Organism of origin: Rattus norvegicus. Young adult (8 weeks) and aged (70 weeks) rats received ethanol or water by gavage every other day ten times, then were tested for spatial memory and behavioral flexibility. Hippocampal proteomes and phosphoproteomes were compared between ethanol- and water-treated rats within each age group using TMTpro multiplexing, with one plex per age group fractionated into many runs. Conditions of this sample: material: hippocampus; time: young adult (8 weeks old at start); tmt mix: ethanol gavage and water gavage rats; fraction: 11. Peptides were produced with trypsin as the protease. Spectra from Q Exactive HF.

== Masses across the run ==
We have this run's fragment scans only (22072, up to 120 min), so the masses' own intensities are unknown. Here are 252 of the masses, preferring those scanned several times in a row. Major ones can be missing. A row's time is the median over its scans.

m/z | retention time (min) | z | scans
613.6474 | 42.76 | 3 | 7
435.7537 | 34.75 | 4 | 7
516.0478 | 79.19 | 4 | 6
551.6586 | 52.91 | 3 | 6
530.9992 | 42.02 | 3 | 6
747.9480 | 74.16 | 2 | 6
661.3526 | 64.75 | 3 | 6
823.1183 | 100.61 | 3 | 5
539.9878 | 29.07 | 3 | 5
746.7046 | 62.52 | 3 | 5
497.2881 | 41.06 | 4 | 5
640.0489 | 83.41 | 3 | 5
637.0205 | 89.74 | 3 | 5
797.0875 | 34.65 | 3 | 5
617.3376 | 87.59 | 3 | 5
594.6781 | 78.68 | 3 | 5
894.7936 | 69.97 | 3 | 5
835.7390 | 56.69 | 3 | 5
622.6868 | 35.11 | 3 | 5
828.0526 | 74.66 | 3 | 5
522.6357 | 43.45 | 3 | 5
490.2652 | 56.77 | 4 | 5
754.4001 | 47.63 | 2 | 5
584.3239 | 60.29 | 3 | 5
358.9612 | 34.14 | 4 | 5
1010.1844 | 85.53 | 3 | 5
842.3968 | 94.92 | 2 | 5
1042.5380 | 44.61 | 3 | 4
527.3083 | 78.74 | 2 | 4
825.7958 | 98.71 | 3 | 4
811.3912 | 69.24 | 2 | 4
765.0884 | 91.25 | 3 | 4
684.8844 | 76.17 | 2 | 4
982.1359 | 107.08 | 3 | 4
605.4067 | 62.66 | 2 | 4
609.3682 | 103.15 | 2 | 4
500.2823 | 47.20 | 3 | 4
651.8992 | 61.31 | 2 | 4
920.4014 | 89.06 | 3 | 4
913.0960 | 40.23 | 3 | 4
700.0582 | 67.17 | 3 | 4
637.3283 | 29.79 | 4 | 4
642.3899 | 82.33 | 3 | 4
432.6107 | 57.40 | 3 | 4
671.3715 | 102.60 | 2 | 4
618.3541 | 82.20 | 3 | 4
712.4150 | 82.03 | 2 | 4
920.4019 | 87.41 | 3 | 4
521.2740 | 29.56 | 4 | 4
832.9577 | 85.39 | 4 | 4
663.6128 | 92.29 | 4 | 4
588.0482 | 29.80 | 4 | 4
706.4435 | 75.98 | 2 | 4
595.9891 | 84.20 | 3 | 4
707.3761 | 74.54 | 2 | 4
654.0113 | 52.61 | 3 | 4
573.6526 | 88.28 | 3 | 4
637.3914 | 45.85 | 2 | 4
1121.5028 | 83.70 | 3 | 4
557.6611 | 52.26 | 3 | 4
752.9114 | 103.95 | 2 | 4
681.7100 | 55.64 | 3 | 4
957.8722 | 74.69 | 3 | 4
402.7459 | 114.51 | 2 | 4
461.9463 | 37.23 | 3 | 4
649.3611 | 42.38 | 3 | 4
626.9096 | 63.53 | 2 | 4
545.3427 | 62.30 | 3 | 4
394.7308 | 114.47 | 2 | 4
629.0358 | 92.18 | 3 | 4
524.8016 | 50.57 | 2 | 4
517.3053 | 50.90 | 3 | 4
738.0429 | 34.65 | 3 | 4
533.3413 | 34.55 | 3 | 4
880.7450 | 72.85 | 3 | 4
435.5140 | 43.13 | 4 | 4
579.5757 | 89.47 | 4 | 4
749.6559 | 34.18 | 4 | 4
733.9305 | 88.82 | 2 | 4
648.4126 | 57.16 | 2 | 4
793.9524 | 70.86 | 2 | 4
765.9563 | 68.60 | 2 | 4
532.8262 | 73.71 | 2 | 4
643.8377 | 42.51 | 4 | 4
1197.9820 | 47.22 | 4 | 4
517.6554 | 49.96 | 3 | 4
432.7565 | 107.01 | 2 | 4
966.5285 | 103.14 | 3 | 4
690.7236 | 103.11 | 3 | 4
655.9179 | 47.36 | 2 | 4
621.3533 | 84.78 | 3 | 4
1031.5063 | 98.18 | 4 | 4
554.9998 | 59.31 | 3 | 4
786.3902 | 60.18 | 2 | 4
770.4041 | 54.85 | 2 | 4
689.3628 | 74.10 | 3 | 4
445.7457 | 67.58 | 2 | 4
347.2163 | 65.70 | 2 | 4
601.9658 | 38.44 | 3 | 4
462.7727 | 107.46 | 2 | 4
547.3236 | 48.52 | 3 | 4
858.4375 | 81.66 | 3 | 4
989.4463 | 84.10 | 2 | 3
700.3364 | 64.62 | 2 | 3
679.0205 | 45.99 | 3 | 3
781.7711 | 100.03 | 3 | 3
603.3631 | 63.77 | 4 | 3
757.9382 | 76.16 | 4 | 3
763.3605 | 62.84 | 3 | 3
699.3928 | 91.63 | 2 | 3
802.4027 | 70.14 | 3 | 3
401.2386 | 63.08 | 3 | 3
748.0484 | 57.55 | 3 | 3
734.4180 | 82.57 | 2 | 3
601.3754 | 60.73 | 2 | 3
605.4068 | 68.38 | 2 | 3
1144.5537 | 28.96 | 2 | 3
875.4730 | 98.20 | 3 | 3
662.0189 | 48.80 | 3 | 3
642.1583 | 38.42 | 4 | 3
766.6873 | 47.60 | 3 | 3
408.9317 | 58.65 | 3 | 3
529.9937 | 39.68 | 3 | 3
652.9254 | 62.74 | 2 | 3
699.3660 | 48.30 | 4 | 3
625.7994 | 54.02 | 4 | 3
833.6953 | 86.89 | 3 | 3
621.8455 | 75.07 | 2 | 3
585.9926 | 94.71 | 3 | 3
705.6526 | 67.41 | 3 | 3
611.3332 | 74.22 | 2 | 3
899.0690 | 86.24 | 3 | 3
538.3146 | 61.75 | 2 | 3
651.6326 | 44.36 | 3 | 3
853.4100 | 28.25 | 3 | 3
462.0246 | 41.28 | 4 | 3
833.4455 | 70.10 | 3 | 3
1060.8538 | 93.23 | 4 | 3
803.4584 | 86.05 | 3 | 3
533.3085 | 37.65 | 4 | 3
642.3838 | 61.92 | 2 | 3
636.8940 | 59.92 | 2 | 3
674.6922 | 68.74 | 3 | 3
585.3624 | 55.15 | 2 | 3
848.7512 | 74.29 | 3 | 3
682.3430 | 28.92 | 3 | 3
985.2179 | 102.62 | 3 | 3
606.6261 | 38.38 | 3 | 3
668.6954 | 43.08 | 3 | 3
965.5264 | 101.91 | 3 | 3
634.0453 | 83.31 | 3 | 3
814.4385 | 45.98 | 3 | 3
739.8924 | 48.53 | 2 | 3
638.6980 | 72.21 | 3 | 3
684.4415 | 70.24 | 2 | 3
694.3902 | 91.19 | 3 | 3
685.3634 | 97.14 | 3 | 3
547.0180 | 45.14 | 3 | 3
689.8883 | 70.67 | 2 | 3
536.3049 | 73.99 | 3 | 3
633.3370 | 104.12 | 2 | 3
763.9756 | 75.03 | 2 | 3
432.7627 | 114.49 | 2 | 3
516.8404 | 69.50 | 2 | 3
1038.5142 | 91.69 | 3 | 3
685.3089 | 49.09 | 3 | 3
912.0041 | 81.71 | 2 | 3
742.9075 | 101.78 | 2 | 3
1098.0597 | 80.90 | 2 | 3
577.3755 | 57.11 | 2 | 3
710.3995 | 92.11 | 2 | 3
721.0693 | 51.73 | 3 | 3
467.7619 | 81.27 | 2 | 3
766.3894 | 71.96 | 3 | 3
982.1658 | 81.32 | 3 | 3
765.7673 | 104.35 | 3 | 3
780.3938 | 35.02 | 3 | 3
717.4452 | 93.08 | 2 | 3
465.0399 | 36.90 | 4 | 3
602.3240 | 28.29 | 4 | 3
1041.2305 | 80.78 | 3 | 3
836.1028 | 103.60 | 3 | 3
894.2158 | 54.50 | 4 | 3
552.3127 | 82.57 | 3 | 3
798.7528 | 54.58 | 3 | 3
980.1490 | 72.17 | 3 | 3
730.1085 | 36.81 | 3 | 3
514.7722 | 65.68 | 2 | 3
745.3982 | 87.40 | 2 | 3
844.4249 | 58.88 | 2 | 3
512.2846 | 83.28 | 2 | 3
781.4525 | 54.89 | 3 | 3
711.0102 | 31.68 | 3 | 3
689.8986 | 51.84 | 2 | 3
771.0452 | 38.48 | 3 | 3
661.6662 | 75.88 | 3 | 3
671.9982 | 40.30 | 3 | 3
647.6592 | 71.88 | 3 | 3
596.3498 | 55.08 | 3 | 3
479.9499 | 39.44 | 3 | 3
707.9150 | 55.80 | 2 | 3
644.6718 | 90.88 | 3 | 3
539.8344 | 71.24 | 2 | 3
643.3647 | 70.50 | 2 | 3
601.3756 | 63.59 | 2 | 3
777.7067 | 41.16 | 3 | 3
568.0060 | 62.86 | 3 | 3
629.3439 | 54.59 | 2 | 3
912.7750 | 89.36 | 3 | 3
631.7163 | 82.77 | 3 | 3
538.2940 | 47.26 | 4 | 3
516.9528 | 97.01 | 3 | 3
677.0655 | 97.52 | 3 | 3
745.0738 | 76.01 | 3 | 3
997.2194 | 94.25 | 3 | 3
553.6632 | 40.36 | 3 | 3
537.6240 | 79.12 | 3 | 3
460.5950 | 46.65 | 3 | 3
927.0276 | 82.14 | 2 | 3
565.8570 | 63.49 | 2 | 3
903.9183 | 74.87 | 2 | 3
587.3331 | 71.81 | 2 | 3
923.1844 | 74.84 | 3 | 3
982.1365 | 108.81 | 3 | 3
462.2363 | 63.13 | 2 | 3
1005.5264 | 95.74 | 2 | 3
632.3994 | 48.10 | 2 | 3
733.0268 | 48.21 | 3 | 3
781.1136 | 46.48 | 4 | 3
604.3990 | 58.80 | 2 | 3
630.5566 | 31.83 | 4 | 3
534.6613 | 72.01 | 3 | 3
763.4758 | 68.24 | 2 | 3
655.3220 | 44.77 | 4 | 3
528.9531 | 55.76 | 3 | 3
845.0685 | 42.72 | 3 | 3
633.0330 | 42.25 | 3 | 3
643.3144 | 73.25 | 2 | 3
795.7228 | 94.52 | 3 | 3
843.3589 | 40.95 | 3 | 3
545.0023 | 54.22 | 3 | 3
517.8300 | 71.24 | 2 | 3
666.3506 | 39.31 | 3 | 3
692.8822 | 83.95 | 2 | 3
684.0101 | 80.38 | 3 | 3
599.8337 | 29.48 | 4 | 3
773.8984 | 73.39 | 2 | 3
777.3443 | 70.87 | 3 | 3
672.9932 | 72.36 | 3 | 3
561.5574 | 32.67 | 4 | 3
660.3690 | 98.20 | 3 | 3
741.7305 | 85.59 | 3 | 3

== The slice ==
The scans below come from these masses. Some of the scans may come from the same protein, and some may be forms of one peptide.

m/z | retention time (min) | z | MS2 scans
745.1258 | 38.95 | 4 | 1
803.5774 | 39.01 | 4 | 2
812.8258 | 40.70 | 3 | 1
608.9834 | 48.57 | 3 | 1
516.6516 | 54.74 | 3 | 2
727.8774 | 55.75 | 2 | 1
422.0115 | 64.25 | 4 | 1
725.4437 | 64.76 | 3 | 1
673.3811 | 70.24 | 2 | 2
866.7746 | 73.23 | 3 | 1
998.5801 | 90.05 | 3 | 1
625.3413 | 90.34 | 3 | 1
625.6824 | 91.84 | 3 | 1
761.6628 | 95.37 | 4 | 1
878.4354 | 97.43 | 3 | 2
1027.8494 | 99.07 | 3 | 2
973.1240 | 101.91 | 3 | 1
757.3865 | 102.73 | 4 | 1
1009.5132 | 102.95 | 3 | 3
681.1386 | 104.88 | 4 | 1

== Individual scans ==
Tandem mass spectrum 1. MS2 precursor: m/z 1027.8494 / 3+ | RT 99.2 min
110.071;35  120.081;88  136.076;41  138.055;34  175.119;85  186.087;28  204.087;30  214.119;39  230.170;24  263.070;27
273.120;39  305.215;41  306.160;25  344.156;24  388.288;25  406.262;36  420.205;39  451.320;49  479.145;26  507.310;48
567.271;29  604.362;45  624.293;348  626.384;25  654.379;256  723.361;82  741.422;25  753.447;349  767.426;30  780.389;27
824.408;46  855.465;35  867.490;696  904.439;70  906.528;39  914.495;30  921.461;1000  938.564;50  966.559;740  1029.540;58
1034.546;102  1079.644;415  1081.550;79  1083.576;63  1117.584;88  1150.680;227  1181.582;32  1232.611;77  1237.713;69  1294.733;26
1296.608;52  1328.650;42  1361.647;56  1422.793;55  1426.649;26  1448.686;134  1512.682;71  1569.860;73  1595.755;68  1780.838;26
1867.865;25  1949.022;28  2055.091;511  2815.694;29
Candidate: (+304.21)-TTFVNVIASGQFSEDM(+15.99)IPTVGFNMR
Confidence in the match: 99%
Protein: ADP-ribosylation factor-like protein 8B (Arl8b, Q66HA6)
Ion assignments:
y1: 175.119
y2: 306.160
y3: 420.205
y4: 567.271
y5: 624.293
y6: 723.361
y7: 824.408
y8: 921.461
y9: 1034.546
y10: 1181.582
y11: 1296.608
y13: 1512.682
b1: 406.262
b2: 507.310
b3: 654.379
b4: 753.447
b5: 867.490
b6: 966.559
b7: 1079.644
b8: 1150.680
b9: 1237.713
b10: 1294.733
b11: 1422.793
b12: 1569.860
y8-17: 904.439
y10-64: 1117.584
y11-64: 1232.611
y12-64: 1361.647
y13-64: 1448.686
y14-64: 1595.755
y16-64: 1780.838
y17-64: 1867.865
a3: 626.384
a6: 938.564
internal GQ: 186.087
internal VN: 214.119
internal DM(+15.99): 263.070
internal SGQ: 273.120
internal ASGQ: 344.156
internal SEDM(+15.99): 479.145
imm. F: 120.081
intact tag: 305.215

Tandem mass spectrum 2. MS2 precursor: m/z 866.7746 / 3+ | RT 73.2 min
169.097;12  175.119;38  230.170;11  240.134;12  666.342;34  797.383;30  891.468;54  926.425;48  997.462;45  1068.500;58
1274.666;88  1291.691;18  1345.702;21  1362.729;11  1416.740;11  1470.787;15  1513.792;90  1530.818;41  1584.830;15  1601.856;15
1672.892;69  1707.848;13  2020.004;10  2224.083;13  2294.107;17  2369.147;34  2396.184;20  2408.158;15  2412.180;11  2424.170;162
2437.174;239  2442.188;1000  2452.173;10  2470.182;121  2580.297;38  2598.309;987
Candidate: (+304.21)-Q(-17.03)YSMEAAPAAPFRPSQGFLSR
Confidence in the match: 70%
Other contenders: other (prob. 30%)
Protein: Ras/Rap GTPase-activating protein SynGAP (Syngap1, Q9QUH6), if the peptide is right
Ion assignments:
y1: 175.119
y8: 891.468
y11: 1291.691
y12: 1362.729
y14: 1530.818
y15: 1601.856
y16: 1672.892
b3: 666.342
b4: 797.383
b5: 926.425
b6: 997.462
b7: 1068.500
b13: 1707.848
b16: 2020.004
b18: 2224.083
y11-17: 1274.666
y12-17: 1345.702
y13-17: 1416.740
y14-17: 1513.792
y15-17: 1584.830
prec: 2598.309
internal AAP: 240.134

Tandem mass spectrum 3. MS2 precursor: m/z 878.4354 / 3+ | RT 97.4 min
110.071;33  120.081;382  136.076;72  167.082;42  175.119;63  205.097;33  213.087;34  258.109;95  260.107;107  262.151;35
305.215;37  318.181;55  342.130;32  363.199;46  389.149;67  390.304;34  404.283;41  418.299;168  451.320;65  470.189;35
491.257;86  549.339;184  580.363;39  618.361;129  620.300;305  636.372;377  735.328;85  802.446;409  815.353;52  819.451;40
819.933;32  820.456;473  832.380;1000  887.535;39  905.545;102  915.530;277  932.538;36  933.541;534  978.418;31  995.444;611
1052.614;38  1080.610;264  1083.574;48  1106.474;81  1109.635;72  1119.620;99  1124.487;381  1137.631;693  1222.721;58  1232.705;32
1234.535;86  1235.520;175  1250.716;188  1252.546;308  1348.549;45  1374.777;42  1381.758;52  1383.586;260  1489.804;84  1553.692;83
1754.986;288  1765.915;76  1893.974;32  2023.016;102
Candidate: (+304.21)-IMSPSLFGLMQEYPDEQTSR
Confidence in the match: 99%
Protein: Ras/Rap GTPase-activating protein SynGAP (Syngap1, Q9QUH6)
Ion assignments:
y1: 175.119
y2: 262.151
y3: 363.199
y4: 491.257
y5: 620.300
y6: 735.328
y7: 832.380
y8: 995.444
y9: 1124.487
y10: 1252.546
y11: 1383.586
y13: 1553.692
b1: 418.299
b2: 549.339
b3: 636.372
b5: 820.456
b6: 933.541
b7: 1080.610
b8: 1137.631
b9: 1250.716
b10: 1381.758
y7-17: 815.353
y8-17: 978.418
y9-18: 1106.474
y10-18: 1234.535
y10-17: 1235.520
b3-18: 618.361
b5-18: 802.446
b6-18: 915.530
b8-18: 1119.620
b9-18: 1232.705
a1: 390.304
a6: 905.545
a7: 1052.614
a8: 1109.635
a9: 1222.721
internal FG: 205.097
internal PD: 213.087
internal QE: 258.109
internal MQ: 260.107
internal LFG: 318.181
internal PDE: 342.130
internal MQE: 389.149
internal PDEQ: 470.189
imm. F: 120.081
imm. Y: 136.076
intact tag: 305.215

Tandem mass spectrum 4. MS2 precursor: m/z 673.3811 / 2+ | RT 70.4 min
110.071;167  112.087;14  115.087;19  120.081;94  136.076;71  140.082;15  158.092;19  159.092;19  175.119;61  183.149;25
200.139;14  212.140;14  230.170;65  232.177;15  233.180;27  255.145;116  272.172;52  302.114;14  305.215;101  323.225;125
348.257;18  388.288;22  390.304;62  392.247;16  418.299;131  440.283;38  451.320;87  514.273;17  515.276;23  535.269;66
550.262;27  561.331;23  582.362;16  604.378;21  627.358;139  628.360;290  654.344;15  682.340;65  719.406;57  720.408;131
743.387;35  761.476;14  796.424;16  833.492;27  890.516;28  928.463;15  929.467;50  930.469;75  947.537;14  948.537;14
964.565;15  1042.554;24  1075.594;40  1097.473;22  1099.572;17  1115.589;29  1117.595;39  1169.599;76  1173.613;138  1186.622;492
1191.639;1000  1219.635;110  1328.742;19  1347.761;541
Candidate: (+304.21)-IWDIGGQPR
Confidence in the match: 45%
Other contenders: (+304.21)-LWDIGGQPR (prob. 45%)
Protein: ADP-ribosylation factor-like protein 8B (Arl8b, Q66HA6)
Ion assignments (first sequence):
y1: 175.119
y2: 272.172
y5: 514.273
y6: 627.358
y8: 928.463
b1: 418.299
b2: 604.378
b3: 719.406
y1-17: 158.092
y2-17: 255.145
a1: 390.304
imm. R-17: 112.087
imm. W: 159.092
intact tag: 305.215

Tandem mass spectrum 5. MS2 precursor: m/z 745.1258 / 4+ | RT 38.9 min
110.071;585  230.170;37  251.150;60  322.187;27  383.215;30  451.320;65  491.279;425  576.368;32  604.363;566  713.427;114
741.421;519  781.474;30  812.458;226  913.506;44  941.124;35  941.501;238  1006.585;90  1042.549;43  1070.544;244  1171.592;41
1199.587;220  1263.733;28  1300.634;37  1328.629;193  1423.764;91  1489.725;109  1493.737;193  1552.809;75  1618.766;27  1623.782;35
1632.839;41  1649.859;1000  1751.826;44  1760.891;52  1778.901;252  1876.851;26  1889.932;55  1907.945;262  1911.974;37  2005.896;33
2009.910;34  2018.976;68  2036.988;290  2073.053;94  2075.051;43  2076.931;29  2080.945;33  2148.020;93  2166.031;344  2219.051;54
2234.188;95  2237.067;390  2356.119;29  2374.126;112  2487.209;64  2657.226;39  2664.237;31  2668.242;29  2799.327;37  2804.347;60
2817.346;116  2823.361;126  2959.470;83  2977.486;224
Candidate: (+304.21)-ADLHAEEEEPEC(+57.02)TRPQSSGVK(+304.21)
Confidence in the match: 99%
Protein: Rab effector MyRIP (Myrip, Q7TNY7)
Ion assignments:
y1: 451.320
y5: 781.474
y7: 1006.585
y9: 1263.733
y10: 1423.764
y11: 1552.809
y12: 1649.859
y13: 1778.901
y14: 1907.945
y15: 2036.988
y16: 2166.031
y17: 2237.067
y18: 2374.126
y19: 2487.209
b2: 491.279
b3: 604.363
b4: 741.421
b5: 812.458
b6: 941.501
b7: 1070.544
b8: 1199.587
b9: 1328.629
y12-17: 1632.839
y13-18: 1760.891
y14-18: 1889.932
y15-18: 2018.976
y16-18: 2148.020
y17-18: 2219.051
y18-18: 2356.119
a3: 576.368
a4: 713.427
a6: 913.506
a7: 1042.549
a8: 1171.592
a9: 1300.634
prec: 2977.486
internal LH: 251.150
internal LHA: 322.187
imm. H: 110.071

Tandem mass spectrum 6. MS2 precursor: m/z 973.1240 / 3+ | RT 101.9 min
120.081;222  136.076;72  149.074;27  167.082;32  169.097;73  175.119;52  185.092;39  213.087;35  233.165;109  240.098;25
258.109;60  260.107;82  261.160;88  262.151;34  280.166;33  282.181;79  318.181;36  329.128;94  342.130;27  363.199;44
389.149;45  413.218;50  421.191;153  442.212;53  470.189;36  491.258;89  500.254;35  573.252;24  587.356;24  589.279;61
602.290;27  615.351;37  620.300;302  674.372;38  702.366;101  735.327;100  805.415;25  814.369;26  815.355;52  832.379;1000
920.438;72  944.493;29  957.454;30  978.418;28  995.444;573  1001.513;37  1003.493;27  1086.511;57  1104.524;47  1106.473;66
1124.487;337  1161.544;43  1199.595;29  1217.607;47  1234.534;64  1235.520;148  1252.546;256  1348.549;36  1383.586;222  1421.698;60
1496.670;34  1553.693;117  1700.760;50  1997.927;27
Against scan 3, the neutral mass is about 284.07 Da heavier. Shared peaks include that scan's y5, y6, y7, y8, y9, y10, y11 and y13. Shifted by that mass: that scan's b1 to 702.366 (b6 here), b3 to 920.438 (b8 here), b5 to 1104.524 (b10 here), b6 to 1217.607 (b11 here), b8 to 1421.698 (b13 here).
Candidate: FLC(+57.02)PAIMSPSLFGLMQEYPDEQTSR
Confidence in the match: 99%
Protein: Ras/Rap GTPase-activating protein SynGAP (Syngap1, Q9QUH6)
Ion assignments:
y1: 175.119
y2: 262.151
y3: 363.199
y4: 491.258
y5: 620.300
y6: 735.327
y7: 832.379
y8: 995.444
y9: 1124.487
y10: 1252.546
y11: 1383.586
y12: 1496.670
y13: 1553.693
y14: 1700.760
y17: 1997.927
b2: 261.160
b3: 421.191
b5: 589.279
b6: 702.366
b8: 920.438
b10: 1104.524
b11: 1217.607
b13: 1421.698
y5-18: 602.290
y7-18: 814.369
y7-17: 815.355
y8-17: 978.418
y9-18: 1106.473
y10-18: 1234.534
y10-17: 1235.520
b10-18: 1086.511
b11-18: 1199.595
a2: 233.165
a6: 674.372
internal SP-18: 167.082
internal PA: 169.097
internal SP: 185.092
internal PD: 213.087
internal QE-18: 240.098
internal QE: 258.109
internal MQ: 260.107
internal PAI: 282.181
internal LFG: 318.181
internal C(+57.02)PA: 329.128
internal PDE: 342.130
internal MQE: 389.149
internal LC(+57.02)PA: 442.212
internal PDEQ: 470.189
internal PAIMS: 500.254
internal PSLFGL: 615.351
imm. F: 120.081
imm. Y: 136.076

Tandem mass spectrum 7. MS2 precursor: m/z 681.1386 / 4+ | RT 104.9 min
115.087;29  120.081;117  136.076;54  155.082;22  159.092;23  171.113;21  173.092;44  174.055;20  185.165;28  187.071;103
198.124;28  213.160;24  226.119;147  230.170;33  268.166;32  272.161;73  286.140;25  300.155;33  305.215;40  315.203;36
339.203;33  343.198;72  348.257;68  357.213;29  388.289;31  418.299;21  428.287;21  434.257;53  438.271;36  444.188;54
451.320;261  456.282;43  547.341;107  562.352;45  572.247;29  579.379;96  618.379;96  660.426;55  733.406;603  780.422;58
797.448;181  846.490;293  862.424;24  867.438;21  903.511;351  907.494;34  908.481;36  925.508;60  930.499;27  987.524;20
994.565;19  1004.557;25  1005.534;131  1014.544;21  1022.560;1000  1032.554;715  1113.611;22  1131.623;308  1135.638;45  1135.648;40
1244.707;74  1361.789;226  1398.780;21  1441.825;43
Candidate: (+304.21)-EIADLGEVLATAVIPQW(+31.99)QK(+304.21)
Confidence in the match: 90%
Protein: Alanine--tRNA ligase, cytoplasmic (Aars1, P50475)
Ion assignments:
y1: 451.320
y2: 579.379
y3: 797.448
y4: 925.508
y5: 1022.560
y6: 1135.648
b1: 434.257
b2: 547.341
b3: 618.379
b4: 733.406
b5: 846.490
b6: 903.511
b7: 1032.554
b8: 1131.623
b9: 1244.707
y2-17: 562.352
y3-17: 780.422
y4-18: 907.494
y4-17: 908.481
y5-17: 1005.534
y18-18^2+: 1135.638
b7-18: 1014.544
b8-18: 1113.611
b11-18: 1398.780
a7: 1004.557
internal AT-18: 155.082
internal LG: 171.113
internal AT: 173.092
internal VL-28: 185.165
internal AD: 187.071
internal PQ-28: 198.124
internal VL: 213.160
internal PQ: 226.119
internal TAV: 272.161
internal DLG: 286.140
internal IAD: 300.155
internal IPQ: 339.203
internal ATAV: 343.198
internal LATA: 357.213
internal VIPQ: 438.271
internal PQW(+31.99): 444.188
internal PQW(+31.99)Q: 572.247
imm. W: 159.092
intact tag: 305.215

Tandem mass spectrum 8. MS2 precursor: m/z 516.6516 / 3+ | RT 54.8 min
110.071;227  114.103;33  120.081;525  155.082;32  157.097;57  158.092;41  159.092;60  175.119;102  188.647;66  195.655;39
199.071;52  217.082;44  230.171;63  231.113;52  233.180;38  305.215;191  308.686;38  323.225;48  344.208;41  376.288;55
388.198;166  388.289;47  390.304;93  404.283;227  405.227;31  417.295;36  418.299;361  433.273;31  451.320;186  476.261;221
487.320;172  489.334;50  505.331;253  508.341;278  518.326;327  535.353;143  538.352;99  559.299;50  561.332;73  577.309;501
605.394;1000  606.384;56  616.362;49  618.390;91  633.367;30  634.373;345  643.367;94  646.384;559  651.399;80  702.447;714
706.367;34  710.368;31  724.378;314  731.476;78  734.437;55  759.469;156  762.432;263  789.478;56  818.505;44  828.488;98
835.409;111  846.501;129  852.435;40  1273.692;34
Candidate: (+304.21)-VNQLSPPGK(+304.21)
Confidence in the match: 99%
Protein: BMP/retinoic acid-inducible neural-specific protein 2 (Brinp2, Q8K1M8)
Ion assignments:
y1: 451.320
y2: 508.341
y3: 605.394
y4: 702.447
y5: 789.478
b1: 404.283
b2: 518.326
b3: 646.384
b4: 759.469
b5: 846.501
b5-18: 828.488
a1: 376.288
a3: 618.390
a4: 731.476
a5: 818.505
internal PG: 155.082
intact tag: 305.215

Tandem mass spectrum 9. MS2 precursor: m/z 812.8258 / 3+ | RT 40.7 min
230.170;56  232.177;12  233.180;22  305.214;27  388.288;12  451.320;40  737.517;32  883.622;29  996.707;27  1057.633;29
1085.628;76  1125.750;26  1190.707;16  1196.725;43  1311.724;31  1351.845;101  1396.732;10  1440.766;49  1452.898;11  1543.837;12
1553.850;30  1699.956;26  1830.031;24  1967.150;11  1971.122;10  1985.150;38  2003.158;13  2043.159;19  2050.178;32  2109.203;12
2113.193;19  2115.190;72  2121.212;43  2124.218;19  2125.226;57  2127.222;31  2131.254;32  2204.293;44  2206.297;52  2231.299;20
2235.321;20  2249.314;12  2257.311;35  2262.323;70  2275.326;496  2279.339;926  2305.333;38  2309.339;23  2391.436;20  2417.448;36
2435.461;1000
Candidate: (+304.21)-K(+304.21)C(+57.02)STPEEIK(+304.21)K(+304.21)
Confidence in the match: 90%
Protein: Destrin (Dstn, Q7M0E3)
Ion assignments:
y1: 451.320
y2: 883.622
y3: 996.707
y4: 1125.750
y6: 1351.845
y7: 1452.898
y9: 1699.956
b1: 737.517
b4: 1085.628
b6: 1311.724
b7: 1440.766
b8: 1553.850
a4: 1057.633
intact tag: 305.214

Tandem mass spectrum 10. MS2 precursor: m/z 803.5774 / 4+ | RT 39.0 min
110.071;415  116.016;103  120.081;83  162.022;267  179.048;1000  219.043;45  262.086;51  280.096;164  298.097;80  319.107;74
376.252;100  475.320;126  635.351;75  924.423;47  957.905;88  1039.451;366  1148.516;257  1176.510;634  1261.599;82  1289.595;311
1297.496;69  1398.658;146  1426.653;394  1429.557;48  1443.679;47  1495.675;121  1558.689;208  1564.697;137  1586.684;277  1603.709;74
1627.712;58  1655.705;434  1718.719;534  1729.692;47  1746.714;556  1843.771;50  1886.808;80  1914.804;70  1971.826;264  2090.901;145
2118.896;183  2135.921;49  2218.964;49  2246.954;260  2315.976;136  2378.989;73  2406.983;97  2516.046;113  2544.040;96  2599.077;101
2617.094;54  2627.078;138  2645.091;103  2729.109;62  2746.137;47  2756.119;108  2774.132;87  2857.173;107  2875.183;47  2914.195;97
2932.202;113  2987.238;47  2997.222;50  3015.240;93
Candidate: (+304.21)-AVC(+57.02)C(+57.02)EDHIHC(+57.02)C(+57.02)PAGFQC(+57.02)HTETGTC(+57.02)
Confidence in the match: 99%
Protein: Progranulin (Grn, P23785)
Ion assignments:
y1: 179.048
y2: 280.096
y11: 1297.496
b1: 376.252
b2: 475.320
b3: 635.351
b5: 924.423
b6: 1039.451
b7: 1176.510
b8: 1289.595
b9: 1426.653
b10: 1586.684
b11: 1746.714
b12: 1843.771
b13: 1914.804
b13^2+: 957.905
b14: 1971.826
b15: 2118.896
b16: 2246.954
b17: 2406.983
b18: 2544.040
b19: 2645.091
b20: 2774.132
b21: 2875.183
b22: 2932.202
y2-18: 262.086
y3-18: 319.107
b19-18: 2627.078
b20-18: 2756.119
b21-18: 2857.173
b22-18: 2914.195
b23-18: 3015.240
a7: 1148.516
a8: 1261.599
a9: 1398.658
a10: 1558.689
a11: 1718.719
a13: 1886.808
a15: 2090.901
a16: 2218.964
a17: 2378.989
a18: 2516.046
a19: 2617.094
a20: 2746.137
internal HC(+57.02): 298.097
imm. H: 110.071
imm. F: 120.081

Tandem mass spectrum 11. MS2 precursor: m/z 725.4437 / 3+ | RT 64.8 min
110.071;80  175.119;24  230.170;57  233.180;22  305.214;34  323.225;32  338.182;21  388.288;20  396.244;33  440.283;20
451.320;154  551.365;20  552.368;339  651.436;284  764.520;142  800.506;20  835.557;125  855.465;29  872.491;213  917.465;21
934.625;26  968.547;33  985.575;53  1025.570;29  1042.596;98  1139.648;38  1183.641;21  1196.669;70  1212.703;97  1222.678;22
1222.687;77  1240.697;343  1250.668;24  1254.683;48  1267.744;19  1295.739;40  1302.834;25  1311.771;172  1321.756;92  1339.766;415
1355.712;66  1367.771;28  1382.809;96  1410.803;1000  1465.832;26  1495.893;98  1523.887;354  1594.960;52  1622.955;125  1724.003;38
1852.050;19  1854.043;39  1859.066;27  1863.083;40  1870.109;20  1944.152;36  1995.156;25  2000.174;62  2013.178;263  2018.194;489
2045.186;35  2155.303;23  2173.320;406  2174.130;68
Candidate: (+304.21)-ARPQDLGPTVAIVTK(+304.21)
Confidence in the match: 99%
Protein: TBC1 domain family member 5 (Tbc1d5, A0A0G2K712)
Ion assignments:
y1: 451.320
y2: 552.368
y3: 651.436
y4: 764.520
y5: 835.557
y6: 934.625
y10: 1302.834
b5: 872.491
b6: 985.575
b7: 1042.596
b8: 1139.648
b9: 1240.697
b10: 1339.766
b11: 1410.803
b12: 1523.887
b13: 1622.955
b14: 1724.003
b5-17: 855.465
b6-17: 968.547
b7-17: 1025.570
b9-18: 1222.687
b10-18: 1321.756
a9: 1212.703
a10: 1311.771
a11: 1382.809
a12: 1495.893
a13: 1594.960
intact tag: 305.214

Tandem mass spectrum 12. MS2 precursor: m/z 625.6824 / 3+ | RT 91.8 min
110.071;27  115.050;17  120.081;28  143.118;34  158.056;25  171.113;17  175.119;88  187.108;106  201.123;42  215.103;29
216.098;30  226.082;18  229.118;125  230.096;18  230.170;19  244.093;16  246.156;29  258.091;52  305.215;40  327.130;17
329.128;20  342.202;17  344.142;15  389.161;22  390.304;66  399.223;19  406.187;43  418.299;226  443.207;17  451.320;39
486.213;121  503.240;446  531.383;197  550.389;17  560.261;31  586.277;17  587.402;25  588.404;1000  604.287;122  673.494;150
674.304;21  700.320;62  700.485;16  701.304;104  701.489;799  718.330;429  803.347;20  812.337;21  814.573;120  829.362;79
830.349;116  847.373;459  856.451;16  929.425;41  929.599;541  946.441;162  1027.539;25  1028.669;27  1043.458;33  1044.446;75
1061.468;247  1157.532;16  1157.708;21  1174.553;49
Candidate: (+304.21)-LLGILDVENTPC(+57.02)AR
Confidence in the match: 99%
Protein: Cytochrome c oxidase assembly protein COX20, mitochondrial (Cox20, A0ABK0KZQ7)
Ion assignments:
y1: 175.119
y2: 246.156
y3: 406.187
y4: 503.240
y5: 604.287
y6: 718.330
y7: 847.373
y8: 946.441
y9: 1061.468
y10: 1174.553
b1: 418.299
b2: 531.383
b3: 588.404
b4: 701.489
b5: 814.573
b6: 929.599
b7: 1028.669
b8: 1157.708
y3-17: 389.161
y4-17: 486.213
y5-18: 586.277
y6-18: 700.320
y6-17: 701.304
y7-18: 829.362
y7-17: 830.349
y9-18: 1043.458
y9-17: 1044.446
y10-17: 1157.532
a1: 390.304
a4: 673.494
internal LG-28: 143.118
internal LG: 171.113
internal DV-28: 187.108
internal LD-28: 201.123
internal DV: 215.103
internal NT: 216.098
internal EN-18: 226.082
internal LD: 229.118
internal PC(+57.02)-28: 230.096
internal EN: 244.093
internal PC(+57.02): 258.091
internal PC(+57.02)A: 329.128
internal ILD: 342.202
internal GILD: 399.223
intact tag: 305.215

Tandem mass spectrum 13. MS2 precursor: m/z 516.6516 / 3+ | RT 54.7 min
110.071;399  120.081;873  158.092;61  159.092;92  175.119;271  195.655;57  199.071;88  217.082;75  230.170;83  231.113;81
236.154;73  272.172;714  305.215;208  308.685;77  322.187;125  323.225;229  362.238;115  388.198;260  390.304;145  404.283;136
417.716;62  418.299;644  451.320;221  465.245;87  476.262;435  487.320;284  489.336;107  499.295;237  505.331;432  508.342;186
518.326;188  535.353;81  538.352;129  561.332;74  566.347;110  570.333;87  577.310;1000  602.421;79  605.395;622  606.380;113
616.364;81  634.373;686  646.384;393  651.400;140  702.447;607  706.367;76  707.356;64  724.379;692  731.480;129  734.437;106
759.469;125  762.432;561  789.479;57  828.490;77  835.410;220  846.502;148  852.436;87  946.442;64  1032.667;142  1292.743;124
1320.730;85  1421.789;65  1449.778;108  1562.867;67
Same precursor as scan 8 and at about the same time. Recurring here: scan 8's b3, b4, b5, y1, y2, y3, y4 and y5.
Candidate: (+304.21)-VNQLSPPGK(+304.21)
Confidence in the match: 99%
Protein: BMP/retinoic acid-inducible neural-specific protein 2 (Brinp2, Q8K1M8)
Ion assignments:
y1: 451.320
y2: 508.342
y3: 605.395
y4: 702.447
y5: 789.479
b1: 404.283
b2: 518.326
b3: 646.384
b4: 759.469
b5: 846.502
b5-18: 828.490
intact tag: 305.215

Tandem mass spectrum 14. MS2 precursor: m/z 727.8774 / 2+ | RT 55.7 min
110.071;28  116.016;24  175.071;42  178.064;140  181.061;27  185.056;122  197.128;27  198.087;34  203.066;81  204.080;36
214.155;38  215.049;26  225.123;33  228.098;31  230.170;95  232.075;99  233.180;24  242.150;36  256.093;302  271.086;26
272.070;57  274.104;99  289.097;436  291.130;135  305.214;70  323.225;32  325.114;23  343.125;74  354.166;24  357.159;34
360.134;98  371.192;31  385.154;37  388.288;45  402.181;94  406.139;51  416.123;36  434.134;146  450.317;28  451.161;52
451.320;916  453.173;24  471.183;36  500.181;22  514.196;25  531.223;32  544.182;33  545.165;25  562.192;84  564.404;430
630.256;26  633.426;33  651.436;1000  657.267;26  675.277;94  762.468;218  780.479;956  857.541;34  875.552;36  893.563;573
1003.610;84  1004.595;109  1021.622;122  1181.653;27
Candidate: DSAC(+57.02)QLESLK(+304.21)
Confidence in the match: 99%
Protein: Ribonuclease inhibitor (Rnh1, P29315)
Ion assignments:
y1: 451.320
y2: 564.404
y3: 651.436
y4: 780.479
y5: 893.563
y6: 1021.622
y7: 1181.653
b2: 203.066
b3: 274.104
b4: 434.134
b5: 562.192
b6: 675.277
y3-18: 633.426
y4-18: 762.468
y5-18: 875.552
y6-18: 1003.610
y6-17: 1004.595
b2-18: 185.056
b3-18: 256.093
b4-18: 416.123
b5-18: 544.182
b5-17: 545.165
b6-18: 657.267
a2: 175.071
a4: 406.139
internal AC(+57.02)-28: 204.080
internal QL-28: 214.155
internal AC(+57.02): 232.075
internal QL: 242.150
internal C(+57.02)Q: 289.097
internal AC(+57.02)Q: 360.134
internal QLE: 371.192
internal C(+57.02)QL: 402.181
internal C(+57.02)QLE: 531.223
intact tag: 305.214

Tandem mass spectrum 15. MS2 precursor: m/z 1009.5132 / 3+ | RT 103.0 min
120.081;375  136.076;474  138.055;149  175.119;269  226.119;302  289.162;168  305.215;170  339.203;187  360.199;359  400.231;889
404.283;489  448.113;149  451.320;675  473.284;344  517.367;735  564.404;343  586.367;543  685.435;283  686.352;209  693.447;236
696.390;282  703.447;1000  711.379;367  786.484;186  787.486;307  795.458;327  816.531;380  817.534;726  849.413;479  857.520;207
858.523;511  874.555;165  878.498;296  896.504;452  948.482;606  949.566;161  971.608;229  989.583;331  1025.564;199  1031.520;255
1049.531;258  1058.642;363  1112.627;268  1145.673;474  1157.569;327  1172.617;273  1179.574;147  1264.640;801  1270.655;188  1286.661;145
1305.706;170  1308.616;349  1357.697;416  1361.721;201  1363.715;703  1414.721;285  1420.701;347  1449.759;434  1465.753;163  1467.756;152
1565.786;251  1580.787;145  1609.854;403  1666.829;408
Candidate: (+304.21)-VLWLGDC(+57.02)DVTDSGC(+57.02)SSLATVLLANR
Confidence in the match: 99%
Protein: Ribonuclease inhibitor (Rnh1, P29315)
Ion assignments:
y1: 175.119
y2: 289.162
y3: 360.199
y4: 473.284
y5: 586.367
y6: 685.435
y7: 786.484
y8: 857.520
y13: 1361.721
b1: 404.283
b2: 517.367
b3: 703.447
b4: 816.531
internal GDC(+57.02)D: 448.113
intact tag: 305.215

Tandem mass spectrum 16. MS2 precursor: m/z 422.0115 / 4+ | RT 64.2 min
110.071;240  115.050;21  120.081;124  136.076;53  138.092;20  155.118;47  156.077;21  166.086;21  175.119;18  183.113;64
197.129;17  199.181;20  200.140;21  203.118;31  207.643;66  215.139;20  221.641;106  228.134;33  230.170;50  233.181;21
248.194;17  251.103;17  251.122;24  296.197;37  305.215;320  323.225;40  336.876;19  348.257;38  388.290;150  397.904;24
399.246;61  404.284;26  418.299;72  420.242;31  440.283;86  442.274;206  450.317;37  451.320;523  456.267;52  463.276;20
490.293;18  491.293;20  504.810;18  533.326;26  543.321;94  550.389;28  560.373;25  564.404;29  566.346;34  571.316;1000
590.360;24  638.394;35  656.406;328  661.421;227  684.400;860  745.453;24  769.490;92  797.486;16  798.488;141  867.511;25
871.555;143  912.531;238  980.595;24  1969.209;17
Candidate: not identified

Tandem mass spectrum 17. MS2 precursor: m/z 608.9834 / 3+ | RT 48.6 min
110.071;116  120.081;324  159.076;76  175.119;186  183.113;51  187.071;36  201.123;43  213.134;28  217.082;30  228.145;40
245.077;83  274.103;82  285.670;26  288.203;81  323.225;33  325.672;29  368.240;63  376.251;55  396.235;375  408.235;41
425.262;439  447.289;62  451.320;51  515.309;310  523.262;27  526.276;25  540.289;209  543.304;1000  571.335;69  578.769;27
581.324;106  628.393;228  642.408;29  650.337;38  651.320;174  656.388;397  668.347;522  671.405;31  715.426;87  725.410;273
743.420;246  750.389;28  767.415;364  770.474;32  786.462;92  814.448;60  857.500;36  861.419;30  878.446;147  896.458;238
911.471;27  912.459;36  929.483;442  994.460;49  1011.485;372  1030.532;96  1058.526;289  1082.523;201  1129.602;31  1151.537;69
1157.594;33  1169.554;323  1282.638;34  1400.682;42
Candidate: RAPAFLSADEVQDHLR
Confidence in the match: 99%
Protein: Ketimine reductase mu-crystallin (Crym, Q9QYU4)
Ion assignments:
y1: 175.119
y2: 288.203
y3: 425.262
y3^2+: 213.134
y4: 540.289
y5: 668.347
y6: 767.415
y7: 896.458
y8: 1011.485
y9: 1082.523
y10: 1169.554
y11: 1282.638
b2: 228.145
b4: 396.235
b5: 543.304
b6: 656.388
b7: 743.420
b9: 929.483
b10: 1058.526
b11: 1157.594
b13: 1400.682
y3-17: 408.235
y4-17: 523.262
y5-18: 650.337
y5-17: 651.320
y5-18^2+: 325.672
y6-17: 750.389
y7-18: 878.446
y8-17: 994.460
y10-18: 1151.537
b5-17: 526.276
b7-18: 725.410
b9-18: 911.471
b9-17: 912.459
a4: 368.240
a5: 515.309
a6: 628.393
a7: 715.426
a10: 1030.532
a11: 1129.602
internal SA: 159.076
internal LS-18: 183.113
internal AD: 187.071
internal LS: 201.123
internal DE-28: 217.082
internal DE: 245.077
internal SAD: 274.103
imm. H: 110.071
imm. F: 120.081

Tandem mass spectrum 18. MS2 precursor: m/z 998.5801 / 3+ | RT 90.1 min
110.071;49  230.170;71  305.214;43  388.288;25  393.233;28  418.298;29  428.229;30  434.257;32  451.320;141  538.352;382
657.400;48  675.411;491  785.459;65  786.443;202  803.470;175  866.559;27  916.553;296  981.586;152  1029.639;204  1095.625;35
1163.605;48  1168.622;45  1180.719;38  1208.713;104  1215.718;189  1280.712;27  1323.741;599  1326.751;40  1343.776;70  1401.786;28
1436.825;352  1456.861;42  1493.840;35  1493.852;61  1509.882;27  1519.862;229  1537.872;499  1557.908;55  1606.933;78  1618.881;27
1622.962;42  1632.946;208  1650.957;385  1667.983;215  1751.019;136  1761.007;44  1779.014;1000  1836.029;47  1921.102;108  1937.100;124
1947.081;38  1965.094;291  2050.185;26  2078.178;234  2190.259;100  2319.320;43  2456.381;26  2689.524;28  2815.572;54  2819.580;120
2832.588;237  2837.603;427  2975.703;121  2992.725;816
Candidate: (+304.21)-EK(+304.21)DNIDITLQWLIQHSK(+304.21)
Confidence in the match: 99%
Protein: ADP-ribosylation factor-like protein 8B (Arl8b, Q66HA6)
Ion assignments:
y1: 451.320
y2: 538.352
y3: 675.411
y4: 803.470
y5: 916.553
y6: 1029.639
y7: 1215.718
y8: 1343.776
y9: 1456.861
y10: 1557.908
b1: 434.257
b2: 866.559
b3: 981.586
b4: 1095.625
b5: 1208.713
b6: 1323.741
b7: 1436.825
b8: 1537.872
b9: 1650.957
b10: 1779.014
b11: 1965.094
b12: 2078.178
b14: 2319.320
b15: 2456.381
y3-18: 657.400
y4-18: 785.459
y4-17: 786.443
y4-18^2+: 393.233
y8-17: 1326.751
b8-18: 1519.862
b9-18: 1632.946
b10-18: 1761.007
b11-18: 1947.081
a5: 1180.719
a8: 1509.882
a9: 1622.962
a10: 1751.019
a11: 1937.100
a12: 2050.185
internal LQW: 428.229
imm. H: 110.071
intact tag: 305.214

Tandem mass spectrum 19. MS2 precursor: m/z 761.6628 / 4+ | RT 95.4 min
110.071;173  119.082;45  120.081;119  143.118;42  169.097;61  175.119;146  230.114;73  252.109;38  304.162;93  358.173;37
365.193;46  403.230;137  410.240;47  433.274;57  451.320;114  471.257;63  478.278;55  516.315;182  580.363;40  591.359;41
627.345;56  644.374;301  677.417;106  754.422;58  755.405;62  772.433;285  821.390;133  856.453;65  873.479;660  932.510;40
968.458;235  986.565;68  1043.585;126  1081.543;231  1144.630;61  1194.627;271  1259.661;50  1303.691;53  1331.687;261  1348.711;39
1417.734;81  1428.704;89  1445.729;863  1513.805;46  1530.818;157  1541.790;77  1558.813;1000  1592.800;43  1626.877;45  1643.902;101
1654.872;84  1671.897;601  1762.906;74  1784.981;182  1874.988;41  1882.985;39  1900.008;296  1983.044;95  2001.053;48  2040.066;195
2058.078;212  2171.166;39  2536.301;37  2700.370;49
Candidate: (+304.21)-QC(+57.02)NNFLLHNLILDTGITQQLVER
Confidence in the match: 99%
Protein: Voltage-dependent calcium channel subunit alpha-2/delta-2 (Cacna2d2, Q8CFG6)
Ion assignments:
y1: 175.119
y2: 304.162
y3: 403.230
y4: 516.315
y5: 644.374
y6: 772.433
y7: 873.479
y8: 986.565
y9: 1043.585
y10: 1144.630
y11: 1259.661
b1: 433.274
b4: 821.390
b5: 968.458
b6: 1081.543
b7: 1194.627
b8: 1331.687
b9: 1445.729
b10: 1558.813
b11: 1671.897
b12: 1784.981
b13: 1900.008
b14: 2001.053
b15: 2058.078
b16: 2171.166
y5-17: 627.345
y6-18: 754.422
y6-17: 755.405
y7-17: 856.453
b9-17: 1428.704
b10-17: 1541.790
b11-17: 1654.872
b13-17: 1882.985
b14-18: 1983.044
b15-18: 2040.066
a8: 1303.691
a9: 1417.734
a10: 1530.818
a11: 1643.902
internal TQ: 230.114
internal HN: 252.109
internal TQQ: 358.173
internal LHN: 365.193
internal ITQQ: 471.257
internal LLHN: 478.278
imm. H: 110.071
imm. F: 120.081

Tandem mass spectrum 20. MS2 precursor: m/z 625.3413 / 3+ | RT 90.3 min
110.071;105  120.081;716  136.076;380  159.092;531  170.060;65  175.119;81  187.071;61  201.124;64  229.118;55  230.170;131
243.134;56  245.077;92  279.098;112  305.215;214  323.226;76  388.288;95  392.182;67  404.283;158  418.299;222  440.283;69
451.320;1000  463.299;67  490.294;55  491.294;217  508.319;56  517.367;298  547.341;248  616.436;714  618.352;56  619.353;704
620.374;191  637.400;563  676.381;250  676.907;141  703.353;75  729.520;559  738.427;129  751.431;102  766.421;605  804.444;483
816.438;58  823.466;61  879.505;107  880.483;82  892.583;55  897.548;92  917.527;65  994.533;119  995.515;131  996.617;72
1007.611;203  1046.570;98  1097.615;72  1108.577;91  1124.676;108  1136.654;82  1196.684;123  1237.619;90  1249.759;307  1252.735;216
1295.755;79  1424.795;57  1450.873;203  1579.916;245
Candidate: (+304.21)-WQFLDGGEWK(+304.21)
Confidence in the match: 99%
Protein: Protein mono-ADP-ribosyltransferase PARP12 (Parp12, A6IET7)
Ion assignments:
y1: 451.320
y2: 637.400
y4: 823.466
y5: 880.483
y6: 995.515
b1: 491.294
b2: 619.353
b3: 766.421
b4: 879.505
b5: 994.533
b7: 1108.577
b8: 1237.619
y2-17: 620.374
a1: 463.299
a3: 738.427
internal GE: 187.071
internal LD-28: 201.124
internal LD: 229.118
imm. F: 120.081
imm. W: 159.092
intact tag: 305.215

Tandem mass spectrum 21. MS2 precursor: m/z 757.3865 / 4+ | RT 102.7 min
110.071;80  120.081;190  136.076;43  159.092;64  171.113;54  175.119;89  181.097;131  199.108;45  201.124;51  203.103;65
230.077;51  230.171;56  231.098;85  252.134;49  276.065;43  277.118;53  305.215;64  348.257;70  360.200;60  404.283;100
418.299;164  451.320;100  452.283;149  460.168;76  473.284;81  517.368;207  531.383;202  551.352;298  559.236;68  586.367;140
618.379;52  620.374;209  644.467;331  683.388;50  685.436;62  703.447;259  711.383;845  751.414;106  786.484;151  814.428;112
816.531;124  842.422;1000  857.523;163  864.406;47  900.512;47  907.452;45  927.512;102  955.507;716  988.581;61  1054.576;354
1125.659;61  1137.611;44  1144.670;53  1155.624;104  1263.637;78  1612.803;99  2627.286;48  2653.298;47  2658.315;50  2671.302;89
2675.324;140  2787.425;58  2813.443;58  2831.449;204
Same neutral mass as scan 15, in a different charge state and at about the same time. The peaks in common include that scan's b4, y1, y3, y4, y5, y6, y7 and y8.
Candidate: (+304.21)-VLWLGDC(+57.02)DVTDSGC(+57.02)SSLATVLLANR
Confidence in the match: 99%
Protein: Ribonuclease inhibitor (Rnh1, P29315)
Ion assignments:
y1: 175.119
y3: 360.200
y4: 473.284
y5: 586.367
y6: 685.436
y7: 786.484
y8: 857.523
y11: 1144.670
b1: 404.283
b2: 517.368
b3: 703.447
b4: 816.531
b6: 988.581
b8: 1263.637
imm. W: 159.092
intact tag: 305.215

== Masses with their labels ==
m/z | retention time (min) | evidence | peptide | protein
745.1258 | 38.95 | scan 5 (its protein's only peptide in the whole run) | (+304.21)-ADLHAEEEEPEC(+57.02)TRPQSSGVK(+304.21) | Myrip (rests on one peptide)
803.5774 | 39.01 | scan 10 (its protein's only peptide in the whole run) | (+304.21)-AVC(+57.02)C(+57.02)EDHIHC(+57.02)C(+57.02)PAGFQC(+57.02)HTETGTC(+57.02) | Grn (rests on one peptide)
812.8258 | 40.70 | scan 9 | (+304.21)-K(+304.21)C(+57.02)STPEEIK(+304.21)K(+304.21) | Dstn
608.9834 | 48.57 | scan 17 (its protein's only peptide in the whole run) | RAPAFLSADEVQDHLR | Crym (rests on one peptide)
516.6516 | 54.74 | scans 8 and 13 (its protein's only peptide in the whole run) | (+304.21)-VNQLSPPGK(+304.21) | Brinp2 (rests on one peptide)
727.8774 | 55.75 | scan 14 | DSAC(+57.02)QLESLK(+304.21) | Rnh1
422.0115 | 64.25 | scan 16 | unassigned | -
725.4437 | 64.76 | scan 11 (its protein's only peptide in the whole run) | (+304.21)-ARPQDLGPTVAIVTK(+304.21) | Tbc1d5 (rests on one peptide)
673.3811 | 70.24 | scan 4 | (+304.21)-IWDIGGQPR (I or L uncertain) | Arl8b
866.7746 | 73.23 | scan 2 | (+304.21)-Q(-17.03)YSMEAAPAAPFRPSQGFLSR (uncertain) | Syngap1, if the peptide is right
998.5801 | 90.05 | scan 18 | (+304.21)-EK(+304.21)DNIDITLQWLIQHSK(+304.21) | Arl8b
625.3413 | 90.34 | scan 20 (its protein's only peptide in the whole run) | (+304.21)-WQFLDGGEWK(+304.21) | Parp12 (rests on one peptide)
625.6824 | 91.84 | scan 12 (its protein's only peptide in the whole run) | (+304.21)-LLGILDVENTPC(+57.02)AR | Cox20 (rests on one peptide)
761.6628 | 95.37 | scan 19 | (+304.21)-QC(+57.02)NNFLLHNLILDTGITQQLVER | Cacna2d2
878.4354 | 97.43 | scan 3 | (+304.21)-IMSPSLFGLMQEYPDEQTSR | Syngap1
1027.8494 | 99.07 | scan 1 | (+304.21)-TTFVNVIASGQFSEDM(+15.99)IPTVGFNMR | Arl8b
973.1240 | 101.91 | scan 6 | FLC(+57.02)PAIMSPSLFGLMQEYPDEQTSR | Syngap1
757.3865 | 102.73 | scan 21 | (+304.21)-VLWLGDC(+57.02)DVTDSGC(+57.02)SSLATVLLANR | Rnh1
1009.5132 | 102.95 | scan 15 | (+304.21)-VLWLGDC(+57.02)DVTDSGC(+57.02)SSLATVLLANR | Rnh1
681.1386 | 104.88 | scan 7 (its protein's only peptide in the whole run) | (+304.21)-EIADLGEVLATAVIPQW(+31.99)QK(+304.21) | Aars1 (rests on one peptide)

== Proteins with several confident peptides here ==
- Scans 1, 4 and 18: 3 peptides of ADP-ribosylation factor-like protein 8B (Arl8b, Q66HA6). These scans cover residues 34-58, 69-77 and 166-182 of its 186 residues.
- Scans 3 and 6: 2 peptides of Ras/Rap GTPase-activating protein SynGAP (Syngap1, Q9QUH6). These scans cover residues 597-621 of its 1308 residues. Scan 2 may belong here too.
- Scans 14, 15 and 21: 2 peptides of Ribonuclease inhibitor (Rnh1, P29315). These scans cover residues 191-200 and 369-393 of its 456 residues.